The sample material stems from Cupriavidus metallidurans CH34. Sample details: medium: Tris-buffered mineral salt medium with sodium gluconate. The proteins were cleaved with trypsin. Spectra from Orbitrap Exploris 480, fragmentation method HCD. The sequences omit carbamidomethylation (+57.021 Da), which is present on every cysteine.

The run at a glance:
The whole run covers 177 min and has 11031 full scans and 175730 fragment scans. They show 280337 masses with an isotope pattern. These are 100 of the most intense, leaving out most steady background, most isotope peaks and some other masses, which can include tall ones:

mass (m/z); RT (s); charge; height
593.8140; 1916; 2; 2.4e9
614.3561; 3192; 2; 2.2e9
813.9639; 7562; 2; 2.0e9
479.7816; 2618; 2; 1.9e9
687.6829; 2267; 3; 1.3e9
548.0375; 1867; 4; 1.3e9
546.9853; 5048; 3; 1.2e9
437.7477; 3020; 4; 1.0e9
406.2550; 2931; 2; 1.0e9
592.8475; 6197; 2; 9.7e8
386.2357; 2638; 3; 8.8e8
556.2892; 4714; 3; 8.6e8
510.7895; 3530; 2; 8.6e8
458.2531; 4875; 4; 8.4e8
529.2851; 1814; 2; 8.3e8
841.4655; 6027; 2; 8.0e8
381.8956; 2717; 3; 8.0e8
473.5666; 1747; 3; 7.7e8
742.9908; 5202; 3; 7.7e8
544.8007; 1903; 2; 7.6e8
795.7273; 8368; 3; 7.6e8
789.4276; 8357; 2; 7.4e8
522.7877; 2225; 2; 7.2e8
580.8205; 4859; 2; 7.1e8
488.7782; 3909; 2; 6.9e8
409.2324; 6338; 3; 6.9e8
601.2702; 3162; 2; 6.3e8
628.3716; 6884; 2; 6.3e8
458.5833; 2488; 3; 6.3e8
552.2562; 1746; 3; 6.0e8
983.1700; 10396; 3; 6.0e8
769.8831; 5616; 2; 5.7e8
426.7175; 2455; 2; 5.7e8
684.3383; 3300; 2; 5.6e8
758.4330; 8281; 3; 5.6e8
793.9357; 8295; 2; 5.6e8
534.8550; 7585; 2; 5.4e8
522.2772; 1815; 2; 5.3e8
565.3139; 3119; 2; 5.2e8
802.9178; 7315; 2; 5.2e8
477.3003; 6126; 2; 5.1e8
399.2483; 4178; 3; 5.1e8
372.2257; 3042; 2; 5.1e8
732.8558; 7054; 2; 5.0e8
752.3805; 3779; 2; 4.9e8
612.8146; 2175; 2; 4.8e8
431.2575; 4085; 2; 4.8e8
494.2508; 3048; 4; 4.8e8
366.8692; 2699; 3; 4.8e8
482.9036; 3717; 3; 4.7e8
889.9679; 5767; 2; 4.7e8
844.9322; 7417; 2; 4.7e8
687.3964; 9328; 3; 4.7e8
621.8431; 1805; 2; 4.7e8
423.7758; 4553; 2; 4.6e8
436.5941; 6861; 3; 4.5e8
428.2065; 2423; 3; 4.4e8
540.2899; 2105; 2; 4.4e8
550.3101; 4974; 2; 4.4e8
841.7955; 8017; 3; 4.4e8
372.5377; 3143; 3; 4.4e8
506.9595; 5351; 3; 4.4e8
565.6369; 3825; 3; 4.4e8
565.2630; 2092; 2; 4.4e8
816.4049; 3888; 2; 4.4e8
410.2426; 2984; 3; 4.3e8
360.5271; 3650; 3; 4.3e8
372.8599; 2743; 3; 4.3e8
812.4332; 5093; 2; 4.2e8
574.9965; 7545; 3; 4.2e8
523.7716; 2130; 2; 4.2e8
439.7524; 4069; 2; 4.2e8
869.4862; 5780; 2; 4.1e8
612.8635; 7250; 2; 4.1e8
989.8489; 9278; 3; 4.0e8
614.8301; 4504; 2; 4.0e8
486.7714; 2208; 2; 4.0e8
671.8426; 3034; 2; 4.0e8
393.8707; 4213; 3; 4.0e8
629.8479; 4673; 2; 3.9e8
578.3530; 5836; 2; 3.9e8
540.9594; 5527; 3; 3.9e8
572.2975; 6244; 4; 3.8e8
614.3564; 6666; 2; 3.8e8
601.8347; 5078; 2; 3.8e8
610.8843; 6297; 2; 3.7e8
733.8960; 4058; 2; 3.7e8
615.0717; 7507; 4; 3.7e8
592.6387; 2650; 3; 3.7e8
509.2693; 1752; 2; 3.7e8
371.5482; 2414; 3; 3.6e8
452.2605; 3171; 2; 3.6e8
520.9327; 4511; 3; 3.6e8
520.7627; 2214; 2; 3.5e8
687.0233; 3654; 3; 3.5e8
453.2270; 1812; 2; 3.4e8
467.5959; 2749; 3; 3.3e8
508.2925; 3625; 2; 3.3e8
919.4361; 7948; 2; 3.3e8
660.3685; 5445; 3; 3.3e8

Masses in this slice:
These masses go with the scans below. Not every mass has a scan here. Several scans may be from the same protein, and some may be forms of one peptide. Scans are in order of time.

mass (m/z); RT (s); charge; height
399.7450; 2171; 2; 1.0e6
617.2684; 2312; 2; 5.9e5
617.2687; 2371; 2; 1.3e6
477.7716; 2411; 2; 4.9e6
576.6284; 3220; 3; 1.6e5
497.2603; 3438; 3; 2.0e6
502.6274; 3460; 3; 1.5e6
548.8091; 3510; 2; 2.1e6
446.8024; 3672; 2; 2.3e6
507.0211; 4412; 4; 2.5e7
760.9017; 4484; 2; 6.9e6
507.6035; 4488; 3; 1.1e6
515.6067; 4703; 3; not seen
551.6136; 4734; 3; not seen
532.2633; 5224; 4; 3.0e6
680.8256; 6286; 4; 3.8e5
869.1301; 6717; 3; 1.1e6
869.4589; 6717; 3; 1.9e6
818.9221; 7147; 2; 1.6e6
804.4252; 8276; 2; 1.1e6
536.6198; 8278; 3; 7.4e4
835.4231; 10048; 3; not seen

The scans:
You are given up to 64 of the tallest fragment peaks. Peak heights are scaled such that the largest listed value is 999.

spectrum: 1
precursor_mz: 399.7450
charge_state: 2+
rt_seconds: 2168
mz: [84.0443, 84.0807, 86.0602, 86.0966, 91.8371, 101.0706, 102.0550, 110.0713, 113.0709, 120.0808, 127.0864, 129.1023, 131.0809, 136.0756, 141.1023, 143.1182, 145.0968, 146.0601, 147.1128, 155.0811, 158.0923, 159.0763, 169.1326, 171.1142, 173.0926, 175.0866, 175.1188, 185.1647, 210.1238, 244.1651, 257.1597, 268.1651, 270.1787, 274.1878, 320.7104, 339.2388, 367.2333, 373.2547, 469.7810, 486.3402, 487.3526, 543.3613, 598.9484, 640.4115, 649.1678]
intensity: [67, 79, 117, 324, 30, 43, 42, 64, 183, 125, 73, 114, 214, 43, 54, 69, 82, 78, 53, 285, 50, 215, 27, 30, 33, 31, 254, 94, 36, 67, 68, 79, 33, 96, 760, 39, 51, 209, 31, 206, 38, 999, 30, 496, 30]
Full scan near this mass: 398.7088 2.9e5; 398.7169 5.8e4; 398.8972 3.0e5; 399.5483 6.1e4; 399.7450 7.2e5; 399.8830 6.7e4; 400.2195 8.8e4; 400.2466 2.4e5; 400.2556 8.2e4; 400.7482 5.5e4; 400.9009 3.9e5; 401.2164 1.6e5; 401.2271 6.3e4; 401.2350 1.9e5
Annotated peaks:
175.1188,y1
274.1878,y2
373.2547,y3
486.3402,y4
543.3613,y5
640.4115,y6
320.7104,y6^2
159.0763,b2
158.0923,y1-17
257.1597,y2-17
131.0809,a2
127.0864,int. PG-28
143.1182,int. GI-28
155.0811,int. PG
171.1142,int. GI
268.1651,int. PGI
270.1787,int. GIV
367.2333,int. PGIV
86.0966,immonium L/I
Top hit: GTPGIVVR
Chance of being right: 0.99
Protein: Thiol:disulfide interchange protein (dsbG, Q1LKQ3)

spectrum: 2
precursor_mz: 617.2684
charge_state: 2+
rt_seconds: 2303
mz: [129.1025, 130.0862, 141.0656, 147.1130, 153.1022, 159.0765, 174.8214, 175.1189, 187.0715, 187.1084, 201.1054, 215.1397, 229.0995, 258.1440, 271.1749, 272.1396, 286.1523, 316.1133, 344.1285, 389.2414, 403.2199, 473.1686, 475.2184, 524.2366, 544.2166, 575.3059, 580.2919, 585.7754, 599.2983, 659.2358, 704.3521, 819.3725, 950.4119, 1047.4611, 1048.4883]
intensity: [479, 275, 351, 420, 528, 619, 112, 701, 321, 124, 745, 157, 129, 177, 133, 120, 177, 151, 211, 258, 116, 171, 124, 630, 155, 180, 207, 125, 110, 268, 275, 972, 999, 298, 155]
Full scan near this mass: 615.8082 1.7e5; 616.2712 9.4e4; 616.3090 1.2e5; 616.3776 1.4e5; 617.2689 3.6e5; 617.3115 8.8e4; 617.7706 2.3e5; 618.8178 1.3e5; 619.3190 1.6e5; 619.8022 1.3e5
Annotated peaks:
147.1130,y1
389.2414,y3
575.3059,y5
704.3521,y6
819.3725,y7
950.4119,y8
1047.4611,y9
524.2366,y9^2
187.0715,b2
659.2358,b6
129.1025,y1-18
130.0862,y1-17
258.1440,y2-18
159.0765,a2
201.1054,int. PM-28
229.0995,int. PM
316.1133,int. DEA
344.1285,int. PMD
473.1686,int. EPMD
Top hit: GEPMDEADLEK
Chance of being right: 0.99
Protein: Thiol:disulfide interchange protein (dsbG, Q1LKQ3)

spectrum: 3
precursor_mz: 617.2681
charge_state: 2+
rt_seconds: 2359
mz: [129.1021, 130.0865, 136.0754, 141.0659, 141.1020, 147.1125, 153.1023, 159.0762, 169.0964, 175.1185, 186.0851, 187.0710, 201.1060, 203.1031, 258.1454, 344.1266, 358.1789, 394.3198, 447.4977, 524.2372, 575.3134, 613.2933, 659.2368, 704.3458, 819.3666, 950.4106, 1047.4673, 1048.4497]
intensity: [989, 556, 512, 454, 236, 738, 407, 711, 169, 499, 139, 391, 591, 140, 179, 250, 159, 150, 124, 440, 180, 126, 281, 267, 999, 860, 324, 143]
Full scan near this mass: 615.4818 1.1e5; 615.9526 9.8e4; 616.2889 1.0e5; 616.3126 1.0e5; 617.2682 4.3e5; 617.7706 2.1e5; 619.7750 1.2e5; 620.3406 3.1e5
Same precursor as scan 2. Recurring here: that scan's b2, b6, y1, y6, y7, y8, y9 and y9^2.
Annotated peaks:
147.1125,y1
704.3458,y6
819.3666,y7
950.4106,y8
1047.4673,y9
524.2372,y9^2
187.0710,b2
659.2368,b6
129.1021,y1-18
130.0865,y1-17
258.1454,y2-18
159.0762,a2
344.1266,int. PMD
Top hit: GEPMDEADLEK
Chance of being right: 0.99
Protein: Thiol:disulfide interchange protein (dsbG, Q1LKQ3)

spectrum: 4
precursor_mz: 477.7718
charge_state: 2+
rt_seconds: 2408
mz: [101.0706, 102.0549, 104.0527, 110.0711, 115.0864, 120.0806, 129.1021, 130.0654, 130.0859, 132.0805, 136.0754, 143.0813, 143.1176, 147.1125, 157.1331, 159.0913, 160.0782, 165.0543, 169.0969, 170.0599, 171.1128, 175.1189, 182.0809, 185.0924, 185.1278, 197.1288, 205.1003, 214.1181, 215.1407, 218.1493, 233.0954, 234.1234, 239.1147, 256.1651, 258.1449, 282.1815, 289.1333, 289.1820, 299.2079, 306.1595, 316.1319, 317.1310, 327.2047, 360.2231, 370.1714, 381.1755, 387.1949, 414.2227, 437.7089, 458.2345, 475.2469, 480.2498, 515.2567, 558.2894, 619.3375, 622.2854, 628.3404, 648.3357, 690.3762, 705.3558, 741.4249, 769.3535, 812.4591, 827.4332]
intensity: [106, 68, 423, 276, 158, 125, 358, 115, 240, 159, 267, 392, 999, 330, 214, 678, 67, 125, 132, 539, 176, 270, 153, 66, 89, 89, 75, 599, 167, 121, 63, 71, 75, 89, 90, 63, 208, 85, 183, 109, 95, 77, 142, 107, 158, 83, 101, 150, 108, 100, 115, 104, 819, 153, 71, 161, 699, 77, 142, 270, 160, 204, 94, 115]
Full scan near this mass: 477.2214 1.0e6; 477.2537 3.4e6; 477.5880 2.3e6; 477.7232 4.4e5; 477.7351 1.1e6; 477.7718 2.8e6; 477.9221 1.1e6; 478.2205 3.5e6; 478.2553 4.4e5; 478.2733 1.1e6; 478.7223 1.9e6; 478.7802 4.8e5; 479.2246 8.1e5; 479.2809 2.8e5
Annotated peaks:
175.1189,y1
387.1949,y3
458.2345,y4
515.2567,y5
628.3404,y6
741.4249,y7
812.4591,y8
143.0813,b2
214.1181,b3
327.2047,b4
370.1714,y3-17
306.1595,y6-17^2
115.0864,a2
299.2079,a4
256.1651,int. AAI
Top hit: AAAILGAPDR
Chance of being right: 0.99
Protein: Thiol:disulfide interchange protein (dsbG, Q1LKQ3)

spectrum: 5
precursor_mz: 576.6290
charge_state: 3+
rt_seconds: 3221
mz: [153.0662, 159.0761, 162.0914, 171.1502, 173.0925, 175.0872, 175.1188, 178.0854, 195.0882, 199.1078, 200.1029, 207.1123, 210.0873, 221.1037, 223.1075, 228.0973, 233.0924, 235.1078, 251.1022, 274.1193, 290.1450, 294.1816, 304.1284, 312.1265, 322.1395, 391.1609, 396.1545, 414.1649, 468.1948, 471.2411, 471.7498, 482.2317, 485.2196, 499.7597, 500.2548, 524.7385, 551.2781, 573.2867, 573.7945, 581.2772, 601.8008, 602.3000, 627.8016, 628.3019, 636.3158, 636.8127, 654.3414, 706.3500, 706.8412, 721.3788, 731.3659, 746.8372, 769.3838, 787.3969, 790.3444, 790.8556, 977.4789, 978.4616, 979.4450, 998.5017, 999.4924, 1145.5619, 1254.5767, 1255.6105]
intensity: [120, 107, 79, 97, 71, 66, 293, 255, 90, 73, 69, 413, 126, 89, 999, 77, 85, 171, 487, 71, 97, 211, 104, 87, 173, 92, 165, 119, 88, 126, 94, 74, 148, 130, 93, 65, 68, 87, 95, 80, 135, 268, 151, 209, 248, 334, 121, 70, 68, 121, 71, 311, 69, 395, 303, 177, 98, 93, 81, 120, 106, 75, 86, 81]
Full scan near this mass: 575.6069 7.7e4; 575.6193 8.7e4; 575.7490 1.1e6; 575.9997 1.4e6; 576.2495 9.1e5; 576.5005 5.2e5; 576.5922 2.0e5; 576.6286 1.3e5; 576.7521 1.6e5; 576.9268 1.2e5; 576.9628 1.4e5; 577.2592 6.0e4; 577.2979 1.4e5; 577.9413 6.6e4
Annotated peaks:
175.1188,y1
977.4789,y10
1145.5619,y12
573.2867,y12^2
199.1078,b2
654.3414,b7
Top hit: TPPTSVAPPAGNYGGVSR
Chance of being right: 0.65
Protein: Short-chain fatty acid transporter (Rmet_4545, Q1LEL6), if the peptide is right

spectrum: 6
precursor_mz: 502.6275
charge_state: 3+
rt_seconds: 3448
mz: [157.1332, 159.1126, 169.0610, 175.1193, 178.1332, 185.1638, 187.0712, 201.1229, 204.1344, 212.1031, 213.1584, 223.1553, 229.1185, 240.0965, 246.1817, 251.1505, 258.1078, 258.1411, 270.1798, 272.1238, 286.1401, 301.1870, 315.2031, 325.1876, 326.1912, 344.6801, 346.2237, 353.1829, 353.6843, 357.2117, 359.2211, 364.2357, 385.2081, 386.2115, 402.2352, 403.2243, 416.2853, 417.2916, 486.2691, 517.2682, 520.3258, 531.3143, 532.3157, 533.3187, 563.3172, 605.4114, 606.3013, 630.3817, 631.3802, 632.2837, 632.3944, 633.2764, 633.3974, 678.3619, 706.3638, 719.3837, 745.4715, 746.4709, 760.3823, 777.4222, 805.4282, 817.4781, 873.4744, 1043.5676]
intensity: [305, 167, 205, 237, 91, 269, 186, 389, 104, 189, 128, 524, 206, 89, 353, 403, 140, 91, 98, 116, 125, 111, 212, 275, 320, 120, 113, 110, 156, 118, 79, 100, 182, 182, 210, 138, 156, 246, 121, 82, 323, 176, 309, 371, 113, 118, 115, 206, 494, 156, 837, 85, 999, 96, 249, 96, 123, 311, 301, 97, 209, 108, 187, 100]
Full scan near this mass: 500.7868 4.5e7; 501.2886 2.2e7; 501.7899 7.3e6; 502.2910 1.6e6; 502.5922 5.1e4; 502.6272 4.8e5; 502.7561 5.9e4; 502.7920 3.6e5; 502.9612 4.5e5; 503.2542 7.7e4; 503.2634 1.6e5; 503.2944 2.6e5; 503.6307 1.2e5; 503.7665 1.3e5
Annotated peaks:
315.2031,y3
402.2352,y4
517.2682,y5
632.2837,y6
760.3823,y7
873.4744,y8
1043.5676,y10
251.1505,b2
364.2357,b3
520.3258,b5
633.3974,b6
201.1229,y2-17
385.2081,y4-17
563.3172,y11-17^2
346.2237,b3-18
223.1553,a2
605.4114,a6
270.1798,int. LVG
357.2117,int. IKD
Top hit: HILVGIIKDDSPAK
Chance of being right: 0.99
Protein: Thiol:disulfide interchange protein (dsbG, Q1LKQ3)

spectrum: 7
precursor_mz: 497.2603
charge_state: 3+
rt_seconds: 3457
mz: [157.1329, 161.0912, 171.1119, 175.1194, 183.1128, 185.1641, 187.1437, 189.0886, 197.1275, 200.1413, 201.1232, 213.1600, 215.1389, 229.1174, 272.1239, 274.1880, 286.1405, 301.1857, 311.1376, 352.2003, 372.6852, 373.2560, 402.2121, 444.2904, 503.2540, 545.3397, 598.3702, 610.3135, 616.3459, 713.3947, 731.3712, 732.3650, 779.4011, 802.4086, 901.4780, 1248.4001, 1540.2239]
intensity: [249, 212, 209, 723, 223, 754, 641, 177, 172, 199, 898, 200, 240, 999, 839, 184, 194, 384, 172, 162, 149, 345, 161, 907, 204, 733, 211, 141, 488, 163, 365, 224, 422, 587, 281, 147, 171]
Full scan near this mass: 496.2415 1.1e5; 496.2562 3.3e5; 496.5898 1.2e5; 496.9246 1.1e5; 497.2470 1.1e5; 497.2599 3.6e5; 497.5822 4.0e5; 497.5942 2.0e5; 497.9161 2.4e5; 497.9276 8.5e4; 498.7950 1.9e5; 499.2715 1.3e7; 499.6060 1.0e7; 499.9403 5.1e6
Annotated peaks: none
Top hit: not identified

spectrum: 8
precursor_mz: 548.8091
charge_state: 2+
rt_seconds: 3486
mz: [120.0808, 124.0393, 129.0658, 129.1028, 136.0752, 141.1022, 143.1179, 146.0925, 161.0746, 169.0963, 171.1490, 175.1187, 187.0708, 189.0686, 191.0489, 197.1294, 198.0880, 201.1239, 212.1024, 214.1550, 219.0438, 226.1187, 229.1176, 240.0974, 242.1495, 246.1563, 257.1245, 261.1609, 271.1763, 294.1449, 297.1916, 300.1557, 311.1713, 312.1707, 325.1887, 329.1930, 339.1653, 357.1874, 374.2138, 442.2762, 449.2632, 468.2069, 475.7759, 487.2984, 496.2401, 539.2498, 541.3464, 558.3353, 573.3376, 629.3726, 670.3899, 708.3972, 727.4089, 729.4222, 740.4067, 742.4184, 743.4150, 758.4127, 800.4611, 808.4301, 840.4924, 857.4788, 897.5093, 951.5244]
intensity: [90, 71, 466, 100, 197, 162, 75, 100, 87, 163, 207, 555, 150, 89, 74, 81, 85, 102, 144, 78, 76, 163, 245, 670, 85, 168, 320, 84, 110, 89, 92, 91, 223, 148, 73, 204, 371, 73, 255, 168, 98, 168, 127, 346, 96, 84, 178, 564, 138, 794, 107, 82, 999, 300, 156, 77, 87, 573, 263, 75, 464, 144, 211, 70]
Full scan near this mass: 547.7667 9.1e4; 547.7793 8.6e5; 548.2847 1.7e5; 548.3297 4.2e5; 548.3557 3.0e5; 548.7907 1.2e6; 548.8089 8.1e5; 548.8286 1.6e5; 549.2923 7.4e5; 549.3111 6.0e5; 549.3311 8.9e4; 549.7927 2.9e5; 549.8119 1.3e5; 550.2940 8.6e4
Annotated peaks:
175.1187,y1
329.1930,y3
442.2762,y4
541.3464,y5
271.1763,y5^2
670.3899,y6
727.4089,y7
840.4924,y8
129.0658,b2
257.1245,b3
951.5244,y9-17
475.7759,y9-18^2
240.0974,b3-17
539.2498,b6-17
300.1557,int. LGE
Top hit: GAQLGEVLGPR
Chance of being right: 0.99
Protein: Thiol:disulfide interchange protein (dsbG, Q1LKQ3)
Likely also present: VVPAGVVEVAR (2+, m/z 548.33): y2 246.1563, y5 573.3376, y7 729.4222, y8 800.4611, y9 897.5093

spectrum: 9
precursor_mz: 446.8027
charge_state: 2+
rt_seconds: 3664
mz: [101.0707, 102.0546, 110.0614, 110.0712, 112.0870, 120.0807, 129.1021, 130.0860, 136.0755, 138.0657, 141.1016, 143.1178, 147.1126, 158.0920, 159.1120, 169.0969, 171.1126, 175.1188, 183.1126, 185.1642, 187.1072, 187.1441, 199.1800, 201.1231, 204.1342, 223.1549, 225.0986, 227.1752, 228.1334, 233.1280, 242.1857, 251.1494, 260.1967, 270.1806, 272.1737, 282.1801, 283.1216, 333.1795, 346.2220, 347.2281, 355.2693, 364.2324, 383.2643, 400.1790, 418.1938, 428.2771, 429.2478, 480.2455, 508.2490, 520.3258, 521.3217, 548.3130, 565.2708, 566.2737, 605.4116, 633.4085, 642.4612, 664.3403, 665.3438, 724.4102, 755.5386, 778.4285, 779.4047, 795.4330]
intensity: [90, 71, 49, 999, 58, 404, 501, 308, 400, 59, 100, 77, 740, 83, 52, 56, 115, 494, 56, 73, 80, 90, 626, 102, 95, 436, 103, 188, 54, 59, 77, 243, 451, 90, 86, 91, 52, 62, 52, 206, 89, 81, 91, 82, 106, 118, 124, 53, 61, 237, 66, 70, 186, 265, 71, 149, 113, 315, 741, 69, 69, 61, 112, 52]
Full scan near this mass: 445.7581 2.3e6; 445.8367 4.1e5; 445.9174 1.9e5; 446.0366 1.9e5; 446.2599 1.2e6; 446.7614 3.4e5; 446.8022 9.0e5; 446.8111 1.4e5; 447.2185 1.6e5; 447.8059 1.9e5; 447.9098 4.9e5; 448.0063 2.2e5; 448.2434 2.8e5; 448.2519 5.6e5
Relative to scan 6, the neutral mass is about 613.27 Da lighter. Shared peaks include scan 6's b2, b3, b5 and b6. Shifted by that mass: that scan's y7 to 147.1126 (y1 here), y8 to 260.1967 (y2 here).
Annotated peaks:
147.1126,y1
260.1967,y2
642.4612,y6
755.5386,y7
251.1494,b2
364.2324,b3
520.3258,b5
633.4085,b6
129.1021,y1-18
130.0860,y1-17
242.1857,y2-18
355.2693,y3-18
346.2220,b3-18
223.1549,a2
605.4116,a6
270.1806,int. LVG
383.2643,int. ILVG
110.0712,immonium H
Top hit: HILVGIIK
Chance of being right: 0.99
Protein: Thiol:disulfide interchange protein (dsbG, Q1LKQ3)

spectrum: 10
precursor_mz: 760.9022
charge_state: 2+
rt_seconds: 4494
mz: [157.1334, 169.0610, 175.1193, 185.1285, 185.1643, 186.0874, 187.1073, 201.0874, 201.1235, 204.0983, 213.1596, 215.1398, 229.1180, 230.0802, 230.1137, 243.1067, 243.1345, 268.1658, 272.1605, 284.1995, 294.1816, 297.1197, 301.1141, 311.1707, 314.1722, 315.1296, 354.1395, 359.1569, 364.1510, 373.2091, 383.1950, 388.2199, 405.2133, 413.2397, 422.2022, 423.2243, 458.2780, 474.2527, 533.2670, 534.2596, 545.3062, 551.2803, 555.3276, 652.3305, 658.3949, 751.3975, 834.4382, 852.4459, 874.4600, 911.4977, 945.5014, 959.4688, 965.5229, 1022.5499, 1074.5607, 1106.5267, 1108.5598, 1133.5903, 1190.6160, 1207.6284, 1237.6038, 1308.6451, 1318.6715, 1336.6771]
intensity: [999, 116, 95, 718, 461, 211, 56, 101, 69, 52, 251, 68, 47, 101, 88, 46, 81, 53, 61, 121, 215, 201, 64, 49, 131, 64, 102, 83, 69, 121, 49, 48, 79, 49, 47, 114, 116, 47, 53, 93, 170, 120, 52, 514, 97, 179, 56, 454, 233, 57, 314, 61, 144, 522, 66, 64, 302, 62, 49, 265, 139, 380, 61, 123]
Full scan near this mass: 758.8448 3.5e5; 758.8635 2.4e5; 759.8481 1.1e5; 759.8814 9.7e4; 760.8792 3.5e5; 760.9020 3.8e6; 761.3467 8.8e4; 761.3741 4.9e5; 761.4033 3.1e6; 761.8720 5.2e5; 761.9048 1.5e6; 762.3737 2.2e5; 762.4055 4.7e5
Annotated peaks:
294.1816,y2
423.2243,y3
551.2803,y4
652.3305,y5
751.3975,y6
852.4459,y7
965.5229,y8
1022.5499,y9
1207.6284,y11
1336.6771,y12
185.1285,b2
314.1722,b3
405.2133,y3-18
533.2670,y4-18
534.2596,y4-17
834.4382,y7-18
1133.5903,y10-17
1190.6160,y11-17
1318.6715,y12-18
157.1334,a2
186.0874,int. GQ
201.1235,int. TV
215.1398,int. LT
230.1137,int. TQ
243.1067,int. GQG
243.1345,int. LE
272.1605,int. GLT
297.1197,int. EGQ-18
315.1296,int. EGQ
359.1569,int. TQE
Top hit: ALEGQGLTVTQEFK
Chance of being right: 0.99
Protein: Thiol:disulfide interchange protein (dsbG, Q1LKQ3)

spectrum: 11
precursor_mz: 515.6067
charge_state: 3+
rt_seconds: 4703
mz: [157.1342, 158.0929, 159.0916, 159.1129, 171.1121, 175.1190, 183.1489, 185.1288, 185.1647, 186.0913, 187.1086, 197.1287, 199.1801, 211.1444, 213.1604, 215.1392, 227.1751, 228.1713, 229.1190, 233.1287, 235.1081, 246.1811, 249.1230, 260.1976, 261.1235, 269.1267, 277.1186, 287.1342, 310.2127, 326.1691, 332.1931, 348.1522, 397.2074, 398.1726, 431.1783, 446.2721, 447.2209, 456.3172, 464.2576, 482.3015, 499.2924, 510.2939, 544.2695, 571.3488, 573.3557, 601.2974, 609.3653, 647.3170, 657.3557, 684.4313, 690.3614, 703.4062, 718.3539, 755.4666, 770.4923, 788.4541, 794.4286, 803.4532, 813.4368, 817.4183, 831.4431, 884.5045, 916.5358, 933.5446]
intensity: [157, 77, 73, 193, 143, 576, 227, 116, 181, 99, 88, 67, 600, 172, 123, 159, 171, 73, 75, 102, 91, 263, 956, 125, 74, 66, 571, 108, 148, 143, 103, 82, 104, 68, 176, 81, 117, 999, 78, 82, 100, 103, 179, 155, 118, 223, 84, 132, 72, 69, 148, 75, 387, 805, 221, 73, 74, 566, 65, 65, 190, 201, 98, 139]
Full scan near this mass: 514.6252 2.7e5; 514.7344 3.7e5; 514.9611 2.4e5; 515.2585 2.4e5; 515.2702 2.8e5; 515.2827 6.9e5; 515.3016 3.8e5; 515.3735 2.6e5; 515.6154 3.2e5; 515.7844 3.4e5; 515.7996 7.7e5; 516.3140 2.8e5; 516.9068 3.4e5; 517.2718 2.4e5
Annotated peaks:
332.1931,y4
447.2209,y5
544.2695,y6
601.2974,y7
647.3170,b5
718.3539,b6
831.4431,b7
187.1086,y2-17
813.4368,b7-18
464.2576,b8-17^2
690.3614,a6
Top hit: RDEVFAIIGPN(deam)GAGK
Chance of being right: 0.80
Protein: Leucine/isoleucine/valine transporter subunit ATP-binding component of ABC superfamily (livG1, Q1LKH2), if the peptide is right

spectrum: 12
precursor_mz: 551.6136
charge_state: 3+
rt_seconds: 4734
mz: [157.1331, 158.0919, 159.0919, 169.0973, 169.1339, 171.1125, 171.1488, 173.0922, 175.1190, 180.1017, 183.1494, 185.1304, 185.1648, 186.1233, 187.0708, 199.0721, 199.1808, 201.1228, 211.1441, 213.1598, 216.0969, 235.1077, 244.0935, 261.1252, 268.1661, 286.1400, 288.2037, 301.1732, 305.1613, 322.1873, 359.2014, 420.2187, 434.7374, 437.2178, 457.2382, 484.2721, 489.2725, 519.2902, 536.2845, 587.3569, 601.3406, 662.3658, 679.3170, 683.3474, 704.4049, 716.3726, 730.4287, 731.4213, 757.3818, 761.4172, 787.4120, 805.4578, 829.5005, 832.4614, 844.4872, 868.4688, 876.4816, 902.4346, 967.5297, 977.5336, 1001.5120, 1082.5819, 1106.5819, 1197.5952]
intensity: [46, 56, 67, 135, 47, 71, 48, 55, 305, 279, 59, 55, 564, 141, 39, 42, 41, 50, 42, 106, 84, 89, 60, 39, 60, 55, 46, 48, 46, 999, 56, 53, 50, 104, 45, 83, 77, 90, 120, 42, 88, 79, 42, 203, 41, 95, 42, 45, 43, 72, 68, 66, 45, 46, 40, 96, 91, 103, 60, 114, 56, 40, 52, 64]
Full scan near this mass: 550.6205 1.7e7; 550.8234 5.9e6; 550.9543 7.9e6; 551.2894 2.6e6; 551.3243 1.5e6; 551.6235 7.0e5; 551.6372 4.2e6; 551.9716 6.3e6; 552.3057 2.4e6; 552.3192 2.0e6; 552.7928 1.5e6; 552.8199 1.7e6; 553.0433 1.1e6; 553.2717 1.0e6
Annotated peaks:
175.1190,y1
322.1873,y2
1082.5819,y10
457.2382,b4
868.4688,b8
158.0919,y1-17
305.1613,y2-17
199.1808,a2
Top hit: ILDDNLALM(ox)ASTGFR
Chance of being right: 0.90
Protein: Thiol:disulfide interchange protein (dsbG, Q1LKQ3)

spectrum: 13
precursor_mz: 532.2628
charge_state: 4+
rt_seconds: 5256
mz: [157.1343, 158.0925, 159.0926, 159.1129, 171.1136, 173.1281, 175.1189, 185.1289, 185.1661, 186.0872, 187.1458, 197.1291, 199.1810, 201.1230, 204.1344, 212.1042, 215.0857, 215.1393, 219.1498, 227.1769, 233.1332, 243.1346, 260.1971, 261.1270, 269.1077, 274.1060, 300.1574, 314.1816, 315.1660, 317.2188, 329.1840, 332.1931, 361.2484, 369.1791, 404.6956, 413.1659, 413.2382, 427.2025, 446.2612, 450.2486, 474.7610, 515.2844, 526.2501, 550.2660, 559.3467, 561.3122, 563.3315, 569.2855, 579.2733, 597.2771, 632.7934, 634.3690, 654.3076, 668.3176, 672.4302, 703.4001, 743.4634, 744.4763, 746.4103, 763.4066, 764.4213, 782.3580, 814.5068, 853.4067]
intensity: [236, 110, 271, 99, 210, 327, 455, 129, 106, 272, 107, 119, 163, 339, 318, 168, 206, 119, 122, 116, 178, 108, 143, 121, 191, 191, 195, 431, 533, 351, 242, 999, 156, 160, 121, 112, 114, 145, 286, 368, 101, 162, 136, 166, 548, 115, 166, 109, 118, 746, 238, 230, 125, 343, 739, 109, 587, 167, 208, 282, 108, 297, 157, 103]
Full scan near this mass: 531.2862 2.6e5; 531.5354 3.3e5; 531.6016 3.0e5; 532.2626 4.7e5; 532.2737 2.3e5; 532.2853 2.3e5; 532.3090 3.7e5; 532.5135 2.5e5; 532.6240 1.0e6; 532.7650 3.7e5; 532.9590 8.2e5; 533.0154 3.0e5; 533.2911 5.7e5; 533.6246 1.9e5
Annotated peaks: none
Top hit: no confident match
Part of the spectrum fits: MHGSLAANAALLEGIK (3+, m/z 532.62): y2 260.1971, b2 269.1077, y3 317.2188, y4 446.2612, y5 559.3467, b6 597.2771, b7 668.3176, y6 672.4302, y7 743.4634, b8 782.3580, y8 814.5068

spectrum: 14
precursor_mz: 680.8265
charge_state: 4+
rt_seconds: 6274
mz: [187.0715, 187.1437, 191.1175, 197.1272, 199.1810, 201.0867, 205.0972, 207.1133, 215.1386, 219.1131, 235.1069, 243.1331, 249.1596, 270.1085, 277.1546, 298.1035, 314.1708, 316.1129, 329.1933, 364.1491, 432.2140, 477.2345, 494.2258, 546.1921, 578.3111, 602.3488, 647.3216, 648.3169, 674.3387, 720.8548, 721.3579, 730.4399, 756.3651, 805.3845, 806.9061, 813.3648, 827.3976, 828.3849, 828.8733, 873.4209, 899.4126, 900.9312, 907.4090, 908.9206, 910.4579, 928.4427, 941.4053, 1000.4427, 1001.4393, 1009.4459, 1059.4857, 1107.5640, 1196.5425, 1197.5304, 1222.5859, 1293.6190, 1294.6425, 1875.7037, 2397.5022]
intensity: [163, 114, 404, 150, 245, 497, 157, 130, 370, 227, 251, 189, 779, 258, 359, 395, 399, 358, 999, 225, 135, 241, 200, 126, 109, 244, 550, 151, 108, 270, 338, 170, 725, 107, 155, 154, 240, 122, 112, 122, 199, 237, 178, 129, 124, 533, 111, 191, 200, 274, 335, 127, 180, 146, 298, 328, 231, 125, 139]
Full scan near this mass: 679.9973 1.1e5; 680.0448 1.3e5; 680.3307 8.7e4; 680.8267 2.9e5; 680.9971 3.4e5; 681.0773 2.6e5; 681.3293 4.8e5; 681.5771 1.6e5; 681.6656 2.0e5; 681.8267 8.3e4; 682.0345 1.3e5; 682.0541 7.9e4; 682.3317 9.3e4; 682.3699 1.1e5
Annotated peaks:
329.1933,y3
756.3651,y7
827.3976,y8
928.4427,y9
1059.4857,y10
1196.5425,y11
648.3169,y12^2
813.3648,y16^2
907.4090,y18^2
1009.4459,y20^2
1222.5859,y24^2
277.1546,b2
477.2345,b4
1000.4427,y20-18^2
249.1596,a2
270.1085,int. DGP
314.1708,int. AEL
364.1491,int. YAE
Top hit: IYAELIGFGMSGDAVHMTAPNTDGPR
Chance of being right: 0.40

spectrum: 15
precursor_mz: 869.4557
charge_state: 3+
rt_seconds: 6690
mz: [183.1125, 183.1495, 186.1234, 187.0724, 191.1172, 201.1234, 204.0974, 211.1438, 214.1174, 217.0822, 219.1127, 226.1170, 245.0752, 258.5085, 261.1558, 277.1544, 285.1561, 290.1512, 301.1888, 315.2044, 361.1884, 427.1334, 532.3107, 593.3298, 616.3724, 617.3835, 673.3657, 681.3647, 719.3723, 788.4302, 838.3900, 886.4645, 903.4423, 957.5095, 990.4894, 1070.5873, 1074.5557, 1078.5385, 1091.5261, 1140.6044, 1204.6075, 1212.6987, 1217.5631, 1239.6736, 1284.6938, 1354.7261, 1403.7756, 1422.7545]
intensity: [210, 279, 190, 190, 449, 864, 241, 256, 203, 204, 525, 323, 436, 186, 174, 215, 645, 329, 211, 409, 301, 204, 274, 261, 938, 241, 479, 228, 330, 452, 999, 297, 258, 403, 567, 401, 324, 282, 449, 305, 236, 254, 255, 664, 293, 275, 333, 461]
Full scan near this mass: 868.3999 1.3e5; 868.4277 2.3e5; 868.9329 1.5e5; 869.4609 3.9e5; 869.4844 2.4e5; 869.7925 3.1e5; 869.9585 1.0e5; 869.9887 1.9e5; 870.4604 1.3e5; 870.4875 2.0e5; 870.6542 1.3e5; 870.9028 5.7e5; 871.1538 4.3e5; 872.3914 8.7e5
Annotated peaks:
616.3724,y6
788.4302,y8
903.4423,y9
990.4894,y10
1091.5261,y11
1204.6075,y12
219.1127,b2
290.1512,b3
361.1884,b4
1140.6044,b12
1239.6736,b13
191.1172,a2
Top hit: AFAAVAGDRPIAVYITSDGN(deam)AIVGTR
Chance of being right: 0.90
Protein: Thiol:disulfide interchange protein (dsbG, Q1LKQ3)

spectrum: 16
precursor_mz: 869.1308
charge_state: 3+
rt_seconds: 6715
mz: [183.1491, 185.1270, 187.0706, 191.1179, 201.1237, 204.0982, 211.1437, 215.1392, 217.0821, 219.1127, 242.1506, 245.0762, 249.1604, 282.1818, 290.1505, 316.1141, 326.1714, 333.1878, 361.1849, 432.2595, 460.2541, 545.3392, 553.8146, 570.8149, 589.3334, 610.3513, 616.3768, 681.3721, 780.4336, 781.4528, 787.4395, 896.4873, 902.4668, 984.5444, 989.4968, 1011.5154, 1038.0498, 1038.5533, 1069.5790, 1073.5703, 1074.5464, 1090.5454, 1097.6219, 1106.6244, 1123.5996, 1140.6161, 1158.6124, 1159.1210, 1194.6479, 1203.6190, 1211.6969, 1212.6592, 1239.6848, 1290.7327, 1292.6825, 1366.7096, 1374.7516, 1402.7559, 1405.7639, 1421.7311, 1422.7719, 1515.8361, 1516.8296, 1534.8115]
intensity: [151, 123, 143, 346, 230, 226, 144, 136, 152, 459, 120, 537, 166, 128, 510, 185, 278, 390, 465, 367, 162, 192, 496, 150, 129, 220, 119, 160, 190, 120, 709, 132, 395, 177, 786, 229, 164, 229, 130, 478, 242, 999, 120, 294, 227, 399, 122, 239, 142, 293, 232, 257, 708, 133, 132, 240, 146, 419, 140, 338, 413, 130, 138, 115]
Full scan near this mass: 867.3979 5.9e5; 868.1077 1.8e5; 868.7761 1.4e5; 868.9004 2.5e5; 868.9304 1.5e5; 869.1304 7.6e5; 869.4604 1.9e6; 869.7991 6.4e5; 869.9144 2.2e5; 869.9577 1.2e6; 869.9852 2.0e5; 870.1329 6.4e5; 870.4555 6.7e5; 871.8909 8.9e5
Relative to scan 15, the neutral mass is about 0.97 Da lighter. Recurring here: scan 15's b2, b3, b4, b12, b13 and y6. Moved by the same mass: scan 15's y8 to 787.4395, y9 to 902.4668, y10 to 989.4968, y11 to 1090.5454, y12 to 1203.6190.
Annotated peaks:
333.1878,y3
432.2595,y4
545.3392,y5
616.3768,y6
787.4395,y8
902.4668,y9
989.4968,y10
1090.5454,y11
1203.6190,y12
1366.7096,y13
1038.0498,y20^2
1073.5703,y21^2
1158.6124,y23^2
219.1127,b2
290.1505,b3
361.1849,b4
460.2541,b5
1069.5790,b11
1140.6161,b12
570.8149,b12^2
1239.6848,b13
1402.7559,b14
1515.8361,b15
1123.5996,b12-17
191.1179,a2
1211.6969,a13
1374.7516,a14
183.1491,int. PI-28
185.1270,int. IA
211.1437,int. PI
215.1392,int. IT
242.1506,int. AAV
282.1818,int. PIA
1038.5533,y20^2 M+1
1159.1210,y23^2 M+1
1516.8296,b15 M+1
Top hit: AFAAVAGDRPIAVYITSDGNAIVGTR
Chance of being right: 0.99
Protein: Thiol:disulfide interchange protein (dsbG, Q1LKQ3)

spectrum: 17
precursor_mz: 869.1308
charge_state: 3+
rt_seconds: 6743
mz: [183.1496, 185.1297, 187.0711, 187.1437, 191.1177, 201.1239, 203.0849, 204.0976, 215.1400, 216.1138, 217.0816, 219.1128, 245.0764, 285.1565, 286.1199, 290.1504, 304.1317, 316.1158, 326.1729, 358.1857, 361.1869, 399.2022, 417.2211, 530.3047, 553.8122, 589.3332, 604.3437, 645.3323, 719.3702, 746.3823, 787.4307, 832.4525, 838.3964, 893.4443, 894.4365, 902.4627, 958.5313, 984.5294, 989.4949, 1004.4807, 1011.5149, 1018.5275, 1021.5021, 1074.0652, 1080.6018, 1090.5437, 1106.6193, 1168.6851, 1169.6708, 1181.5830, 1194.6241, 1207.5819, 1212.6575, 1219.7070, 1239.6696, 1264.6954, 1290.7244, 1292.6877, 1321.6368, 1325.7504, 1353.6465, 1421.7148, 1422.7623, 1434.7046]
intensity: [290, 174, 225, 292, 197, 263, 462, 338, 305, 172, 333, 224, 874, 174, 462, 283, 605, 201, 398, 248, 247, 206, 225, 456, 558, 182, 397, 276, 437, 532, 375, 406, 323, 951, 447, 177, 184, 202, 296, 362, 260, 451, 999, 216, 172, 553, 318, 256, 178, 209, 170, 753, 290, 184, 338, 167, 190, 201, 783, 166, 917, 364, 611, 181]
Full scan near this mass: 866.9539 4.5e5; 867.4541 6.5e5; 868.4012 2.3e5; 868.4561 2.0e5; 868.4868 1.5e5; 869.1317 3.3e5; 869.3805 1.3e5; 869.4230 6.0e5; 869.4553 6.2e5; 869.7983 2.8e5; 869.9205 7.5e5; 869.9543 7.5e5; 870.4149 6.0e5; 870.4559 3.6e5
The same precursor as scan 16 and at about the same time. Recurring here: scan 16's b2, b3, b4, b13, y8, y9, y10 and y11.
Annotated peaks:
787.4307,y8
902.4627,y9
989.4949,y10
1090.5437,y11
219.1128,b2
290.1504,b3
361.1869,b4
1239.6696,b13
191.1177,a2
Top hit: AFAAVAGDRPIAVYITSDGNAIVGTR
Chance of being right: 0.90
Protein: Thiol:disulfide interchange protein (dsbG, Q1LKQ3)
Likely also present: AMTLNWQFTDLNQR (2+, m/z 869.43): b2 203.0849, b3 304.1317, y3 417.2211, y4 530.3047, y5 645.3323, y7 893.4443, y8 1021.5021, y9 1207.5819, y11 1434.7046

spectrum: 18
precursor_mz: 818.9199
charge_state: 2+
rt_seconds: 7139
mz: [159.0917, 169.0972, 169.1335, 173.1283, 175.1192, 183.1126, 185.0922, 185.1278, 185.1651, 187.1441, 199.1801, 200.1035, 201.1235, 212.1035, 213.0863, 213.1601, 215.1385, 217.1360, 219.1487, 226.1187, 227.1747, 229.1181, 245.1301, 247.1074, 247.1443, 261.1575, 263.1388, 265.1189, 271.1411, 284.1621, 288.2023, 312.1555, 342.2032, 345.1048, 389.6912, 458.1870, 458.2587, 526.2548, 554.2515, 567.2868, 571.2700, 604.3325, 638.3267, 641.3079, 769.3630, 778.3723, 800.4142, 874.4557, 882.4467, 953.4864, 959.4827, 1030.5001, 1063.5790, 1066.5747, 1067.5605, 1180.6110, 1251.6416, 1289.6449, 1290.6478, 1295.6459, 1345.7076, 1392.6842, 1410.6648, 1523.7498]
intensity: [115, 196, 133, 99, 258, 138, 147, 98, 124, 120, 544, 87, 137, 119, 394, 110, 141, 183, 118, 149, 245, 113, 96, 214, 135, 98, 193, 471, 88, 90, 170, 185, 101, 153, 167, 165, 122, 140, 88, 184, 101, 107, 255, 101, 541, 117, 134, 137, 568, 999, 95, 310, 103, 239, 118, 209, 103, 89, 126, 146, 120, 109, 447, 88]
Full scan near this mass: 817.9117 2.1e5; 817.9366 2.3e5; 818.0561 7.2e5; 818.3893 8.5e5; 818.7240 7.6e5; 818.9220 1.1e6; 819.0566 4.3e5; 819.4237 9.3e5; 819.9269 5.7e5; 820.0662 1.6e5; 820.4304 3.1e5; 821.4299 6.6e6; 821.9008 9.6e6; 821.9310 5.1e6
Annotated peaks:
175.1192,y1
567.2868,y5
638.3267,y6
769.3630,y7
882.4467,y8
953.4864,y9
1066.5747,y10
1180.6110,y11
1295.6459,y12
1410.6648,y13
1523.7498,y14
227.1747,b2
342.2032,b3
571.2700,b5
554.2515,b5-17
199.1801,a2
185.1278,int. LA
201.1235,int. LD-28
217.1360,int. LM-28
229.1181,int. LD
245.1301,int. LM
345.1048,int. DDN
458.1870,int. LDDN
Top hit: ILDDNLALMASTGFR
Chance of being right: 0.99
Protein: Thiol:disulfide interchange protein (dsbG, Q1LKQ3)

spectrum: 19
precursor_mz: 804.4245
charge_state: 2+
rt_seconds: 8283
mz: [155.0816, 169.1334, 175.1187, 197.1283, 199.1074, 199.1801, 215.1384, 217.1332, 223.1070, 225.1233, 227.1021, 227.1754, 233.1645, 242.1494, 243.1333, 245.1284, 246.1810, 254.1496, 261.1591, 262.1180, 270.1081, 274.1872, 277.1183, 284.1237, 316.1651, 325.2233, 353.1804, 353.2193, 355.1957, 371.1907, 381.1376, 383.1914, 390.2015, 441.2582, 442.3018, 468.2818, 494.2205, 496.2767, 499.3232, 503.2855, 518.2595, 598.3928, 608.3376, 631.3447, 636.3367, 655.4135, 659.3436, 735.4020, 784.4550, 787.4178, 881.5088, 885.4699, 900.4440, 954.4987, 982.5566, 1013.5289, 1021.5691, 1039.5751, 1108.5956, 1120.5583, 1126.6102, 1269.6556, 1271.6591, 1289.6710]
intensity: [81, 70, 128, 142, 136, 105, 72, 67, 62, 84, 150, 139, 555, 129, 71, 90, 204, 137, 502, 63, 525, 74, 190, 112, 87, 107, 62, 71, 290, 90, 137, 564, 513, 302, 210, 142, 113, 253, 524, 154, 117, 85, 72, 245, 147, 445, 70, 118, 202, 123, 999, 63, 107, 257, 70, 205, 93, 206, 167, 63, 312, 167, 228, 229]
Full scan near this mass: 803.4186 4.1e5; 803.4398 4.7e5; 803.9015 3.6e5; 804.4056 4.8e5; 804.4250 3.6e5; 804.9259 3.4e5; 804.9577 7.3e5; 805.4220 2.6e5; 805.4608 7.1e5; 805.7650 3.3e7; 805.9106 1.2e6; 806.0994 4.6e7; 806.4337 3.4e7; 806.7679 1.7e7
Annotated peaks:
175.1187,y1
274.1872,y2
1120.5583,y10
262.1180,b3
Top hit: FGGLLAVDGIEFDVR
Chance of being right: 0.90
Protein: Leucine/isoleucine/valine transporter subunit ATP-binding component of ABC superfamily (livG1, Q1LKH2)

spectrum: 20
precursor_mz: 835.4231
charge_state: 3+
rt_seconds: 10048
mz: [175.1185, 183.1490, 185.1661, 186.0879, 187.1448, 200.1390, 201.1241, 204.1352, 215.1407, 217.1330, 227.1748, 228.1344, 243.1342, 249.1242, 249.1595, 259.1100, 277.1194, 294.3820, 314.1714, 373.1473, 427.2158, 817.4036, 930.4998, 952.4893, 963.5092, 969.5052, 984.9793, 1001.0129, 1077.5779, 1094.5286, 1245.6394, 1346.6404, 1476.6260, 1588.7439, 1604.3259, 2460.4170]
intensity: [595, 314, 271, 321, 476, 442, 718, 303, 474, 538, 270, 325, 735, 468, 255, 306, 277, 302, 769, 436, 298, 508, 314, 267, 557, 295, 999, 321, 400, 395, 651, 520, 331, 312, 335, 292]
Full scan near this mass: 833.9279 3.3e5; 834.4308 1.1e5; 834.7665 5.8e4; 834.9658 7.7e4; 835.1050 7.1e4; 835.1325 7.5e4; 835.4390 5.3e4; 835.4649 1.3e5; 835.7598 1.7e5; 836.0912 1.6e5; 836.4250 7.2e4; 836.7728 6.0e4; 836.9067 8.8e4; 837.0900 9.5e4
Annotated peaks:
175.1185,y1
963.5092,y9
1094.5286,y10
1346.6404,y12
1588.7439,y14
1001.0129,y18^2
277.1194,b2
259.1100,b2-18
373.1473,b3-18
249.1242,a2
Top hit: EFNISVLLIEHDMSLVMGVSDR
Chance of being right: 0.90
Protein: Leucine/isoleucine/valine transporter subunit ATP-binding component of ABC superfamily (livG1, Q1LKH2)

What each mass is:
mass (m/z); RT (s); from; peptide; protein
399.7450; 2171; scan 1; GTPGIVVR; dsbG
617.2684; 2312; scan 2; GEPMDEADLEK; dsbG
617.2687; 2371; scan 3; GEPMDEADLEK; dsbG
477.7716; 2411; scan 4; AAAILGAPDR; dsbG
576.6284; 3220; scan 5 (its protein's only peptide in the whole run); TPPTSVAPPAGNYGGVSR (uncertain); Short-chain fatty acid transporter (Q1LEL6), if the peptide is right (rests on one peptide)
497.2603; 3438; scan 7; unassigned; -
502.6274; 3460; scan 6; HILVGIIKDDSPAK; dsbG
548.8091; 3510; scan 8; GAQLGEVLGPR; dsbG
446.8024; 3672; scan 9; HILVGIIK; dsbG
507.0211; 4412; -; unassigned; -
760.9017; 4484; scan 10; ALEGQGLTVTQEFK; dsbG
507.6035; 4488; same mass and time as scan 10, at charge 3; ALEGQGLTVTQEFK; dsbG
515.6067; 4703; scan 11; RDEVFAIIGPN(deam)GAGK (uncertain); livG1, if the peptide is right
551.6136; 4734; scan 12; ILDDNLALM(ox)ASTGFR; dsbG
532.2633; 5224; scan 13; unassigned; -
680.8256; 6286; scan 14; IYAELIGFGMSGDAVHMTAPNTDGPR (only a guess); -
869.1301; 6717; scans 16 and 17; AFAAVAGDRPIAVYITSDGNAIVGTR; dsbG
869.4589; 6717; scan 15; AFAAVAGDRPIAVYITSDGN(deam)AIVGTR; dsbG
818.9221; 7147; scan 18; ILDDNLALMASTGFR; dsbG
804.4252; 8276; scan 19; FGGLLAVDGIEFDVR; livG1
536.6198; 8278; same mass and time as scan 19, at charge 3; FGGLLAVDGIEFDVR; livG1
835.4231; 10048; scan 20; EFNISVLLIEHDMSLVMGVSDR; livG1

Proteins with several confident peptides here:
- Scans 1, 2, 3, 4, 6, 8, 9, 10, 12, 15, 16, 17 and 18: 9 peptides of Thiol:disulfide interchange protein (dsbG, Q1LKQ3). These scans cover residues 36-49, 56-81, 86-96, 158-181, 210-232 and 247-257 of its 257 residues.
- Scans 19 and 20: 2 peptides of Leucine/isoleucine/valine transporter subunit ATP-binding component of ABC superfamily (livG1, Q1LKH2). These scans cover residues 15-29 and 202-223 of its 255 residues. Scan 11 may belong here too.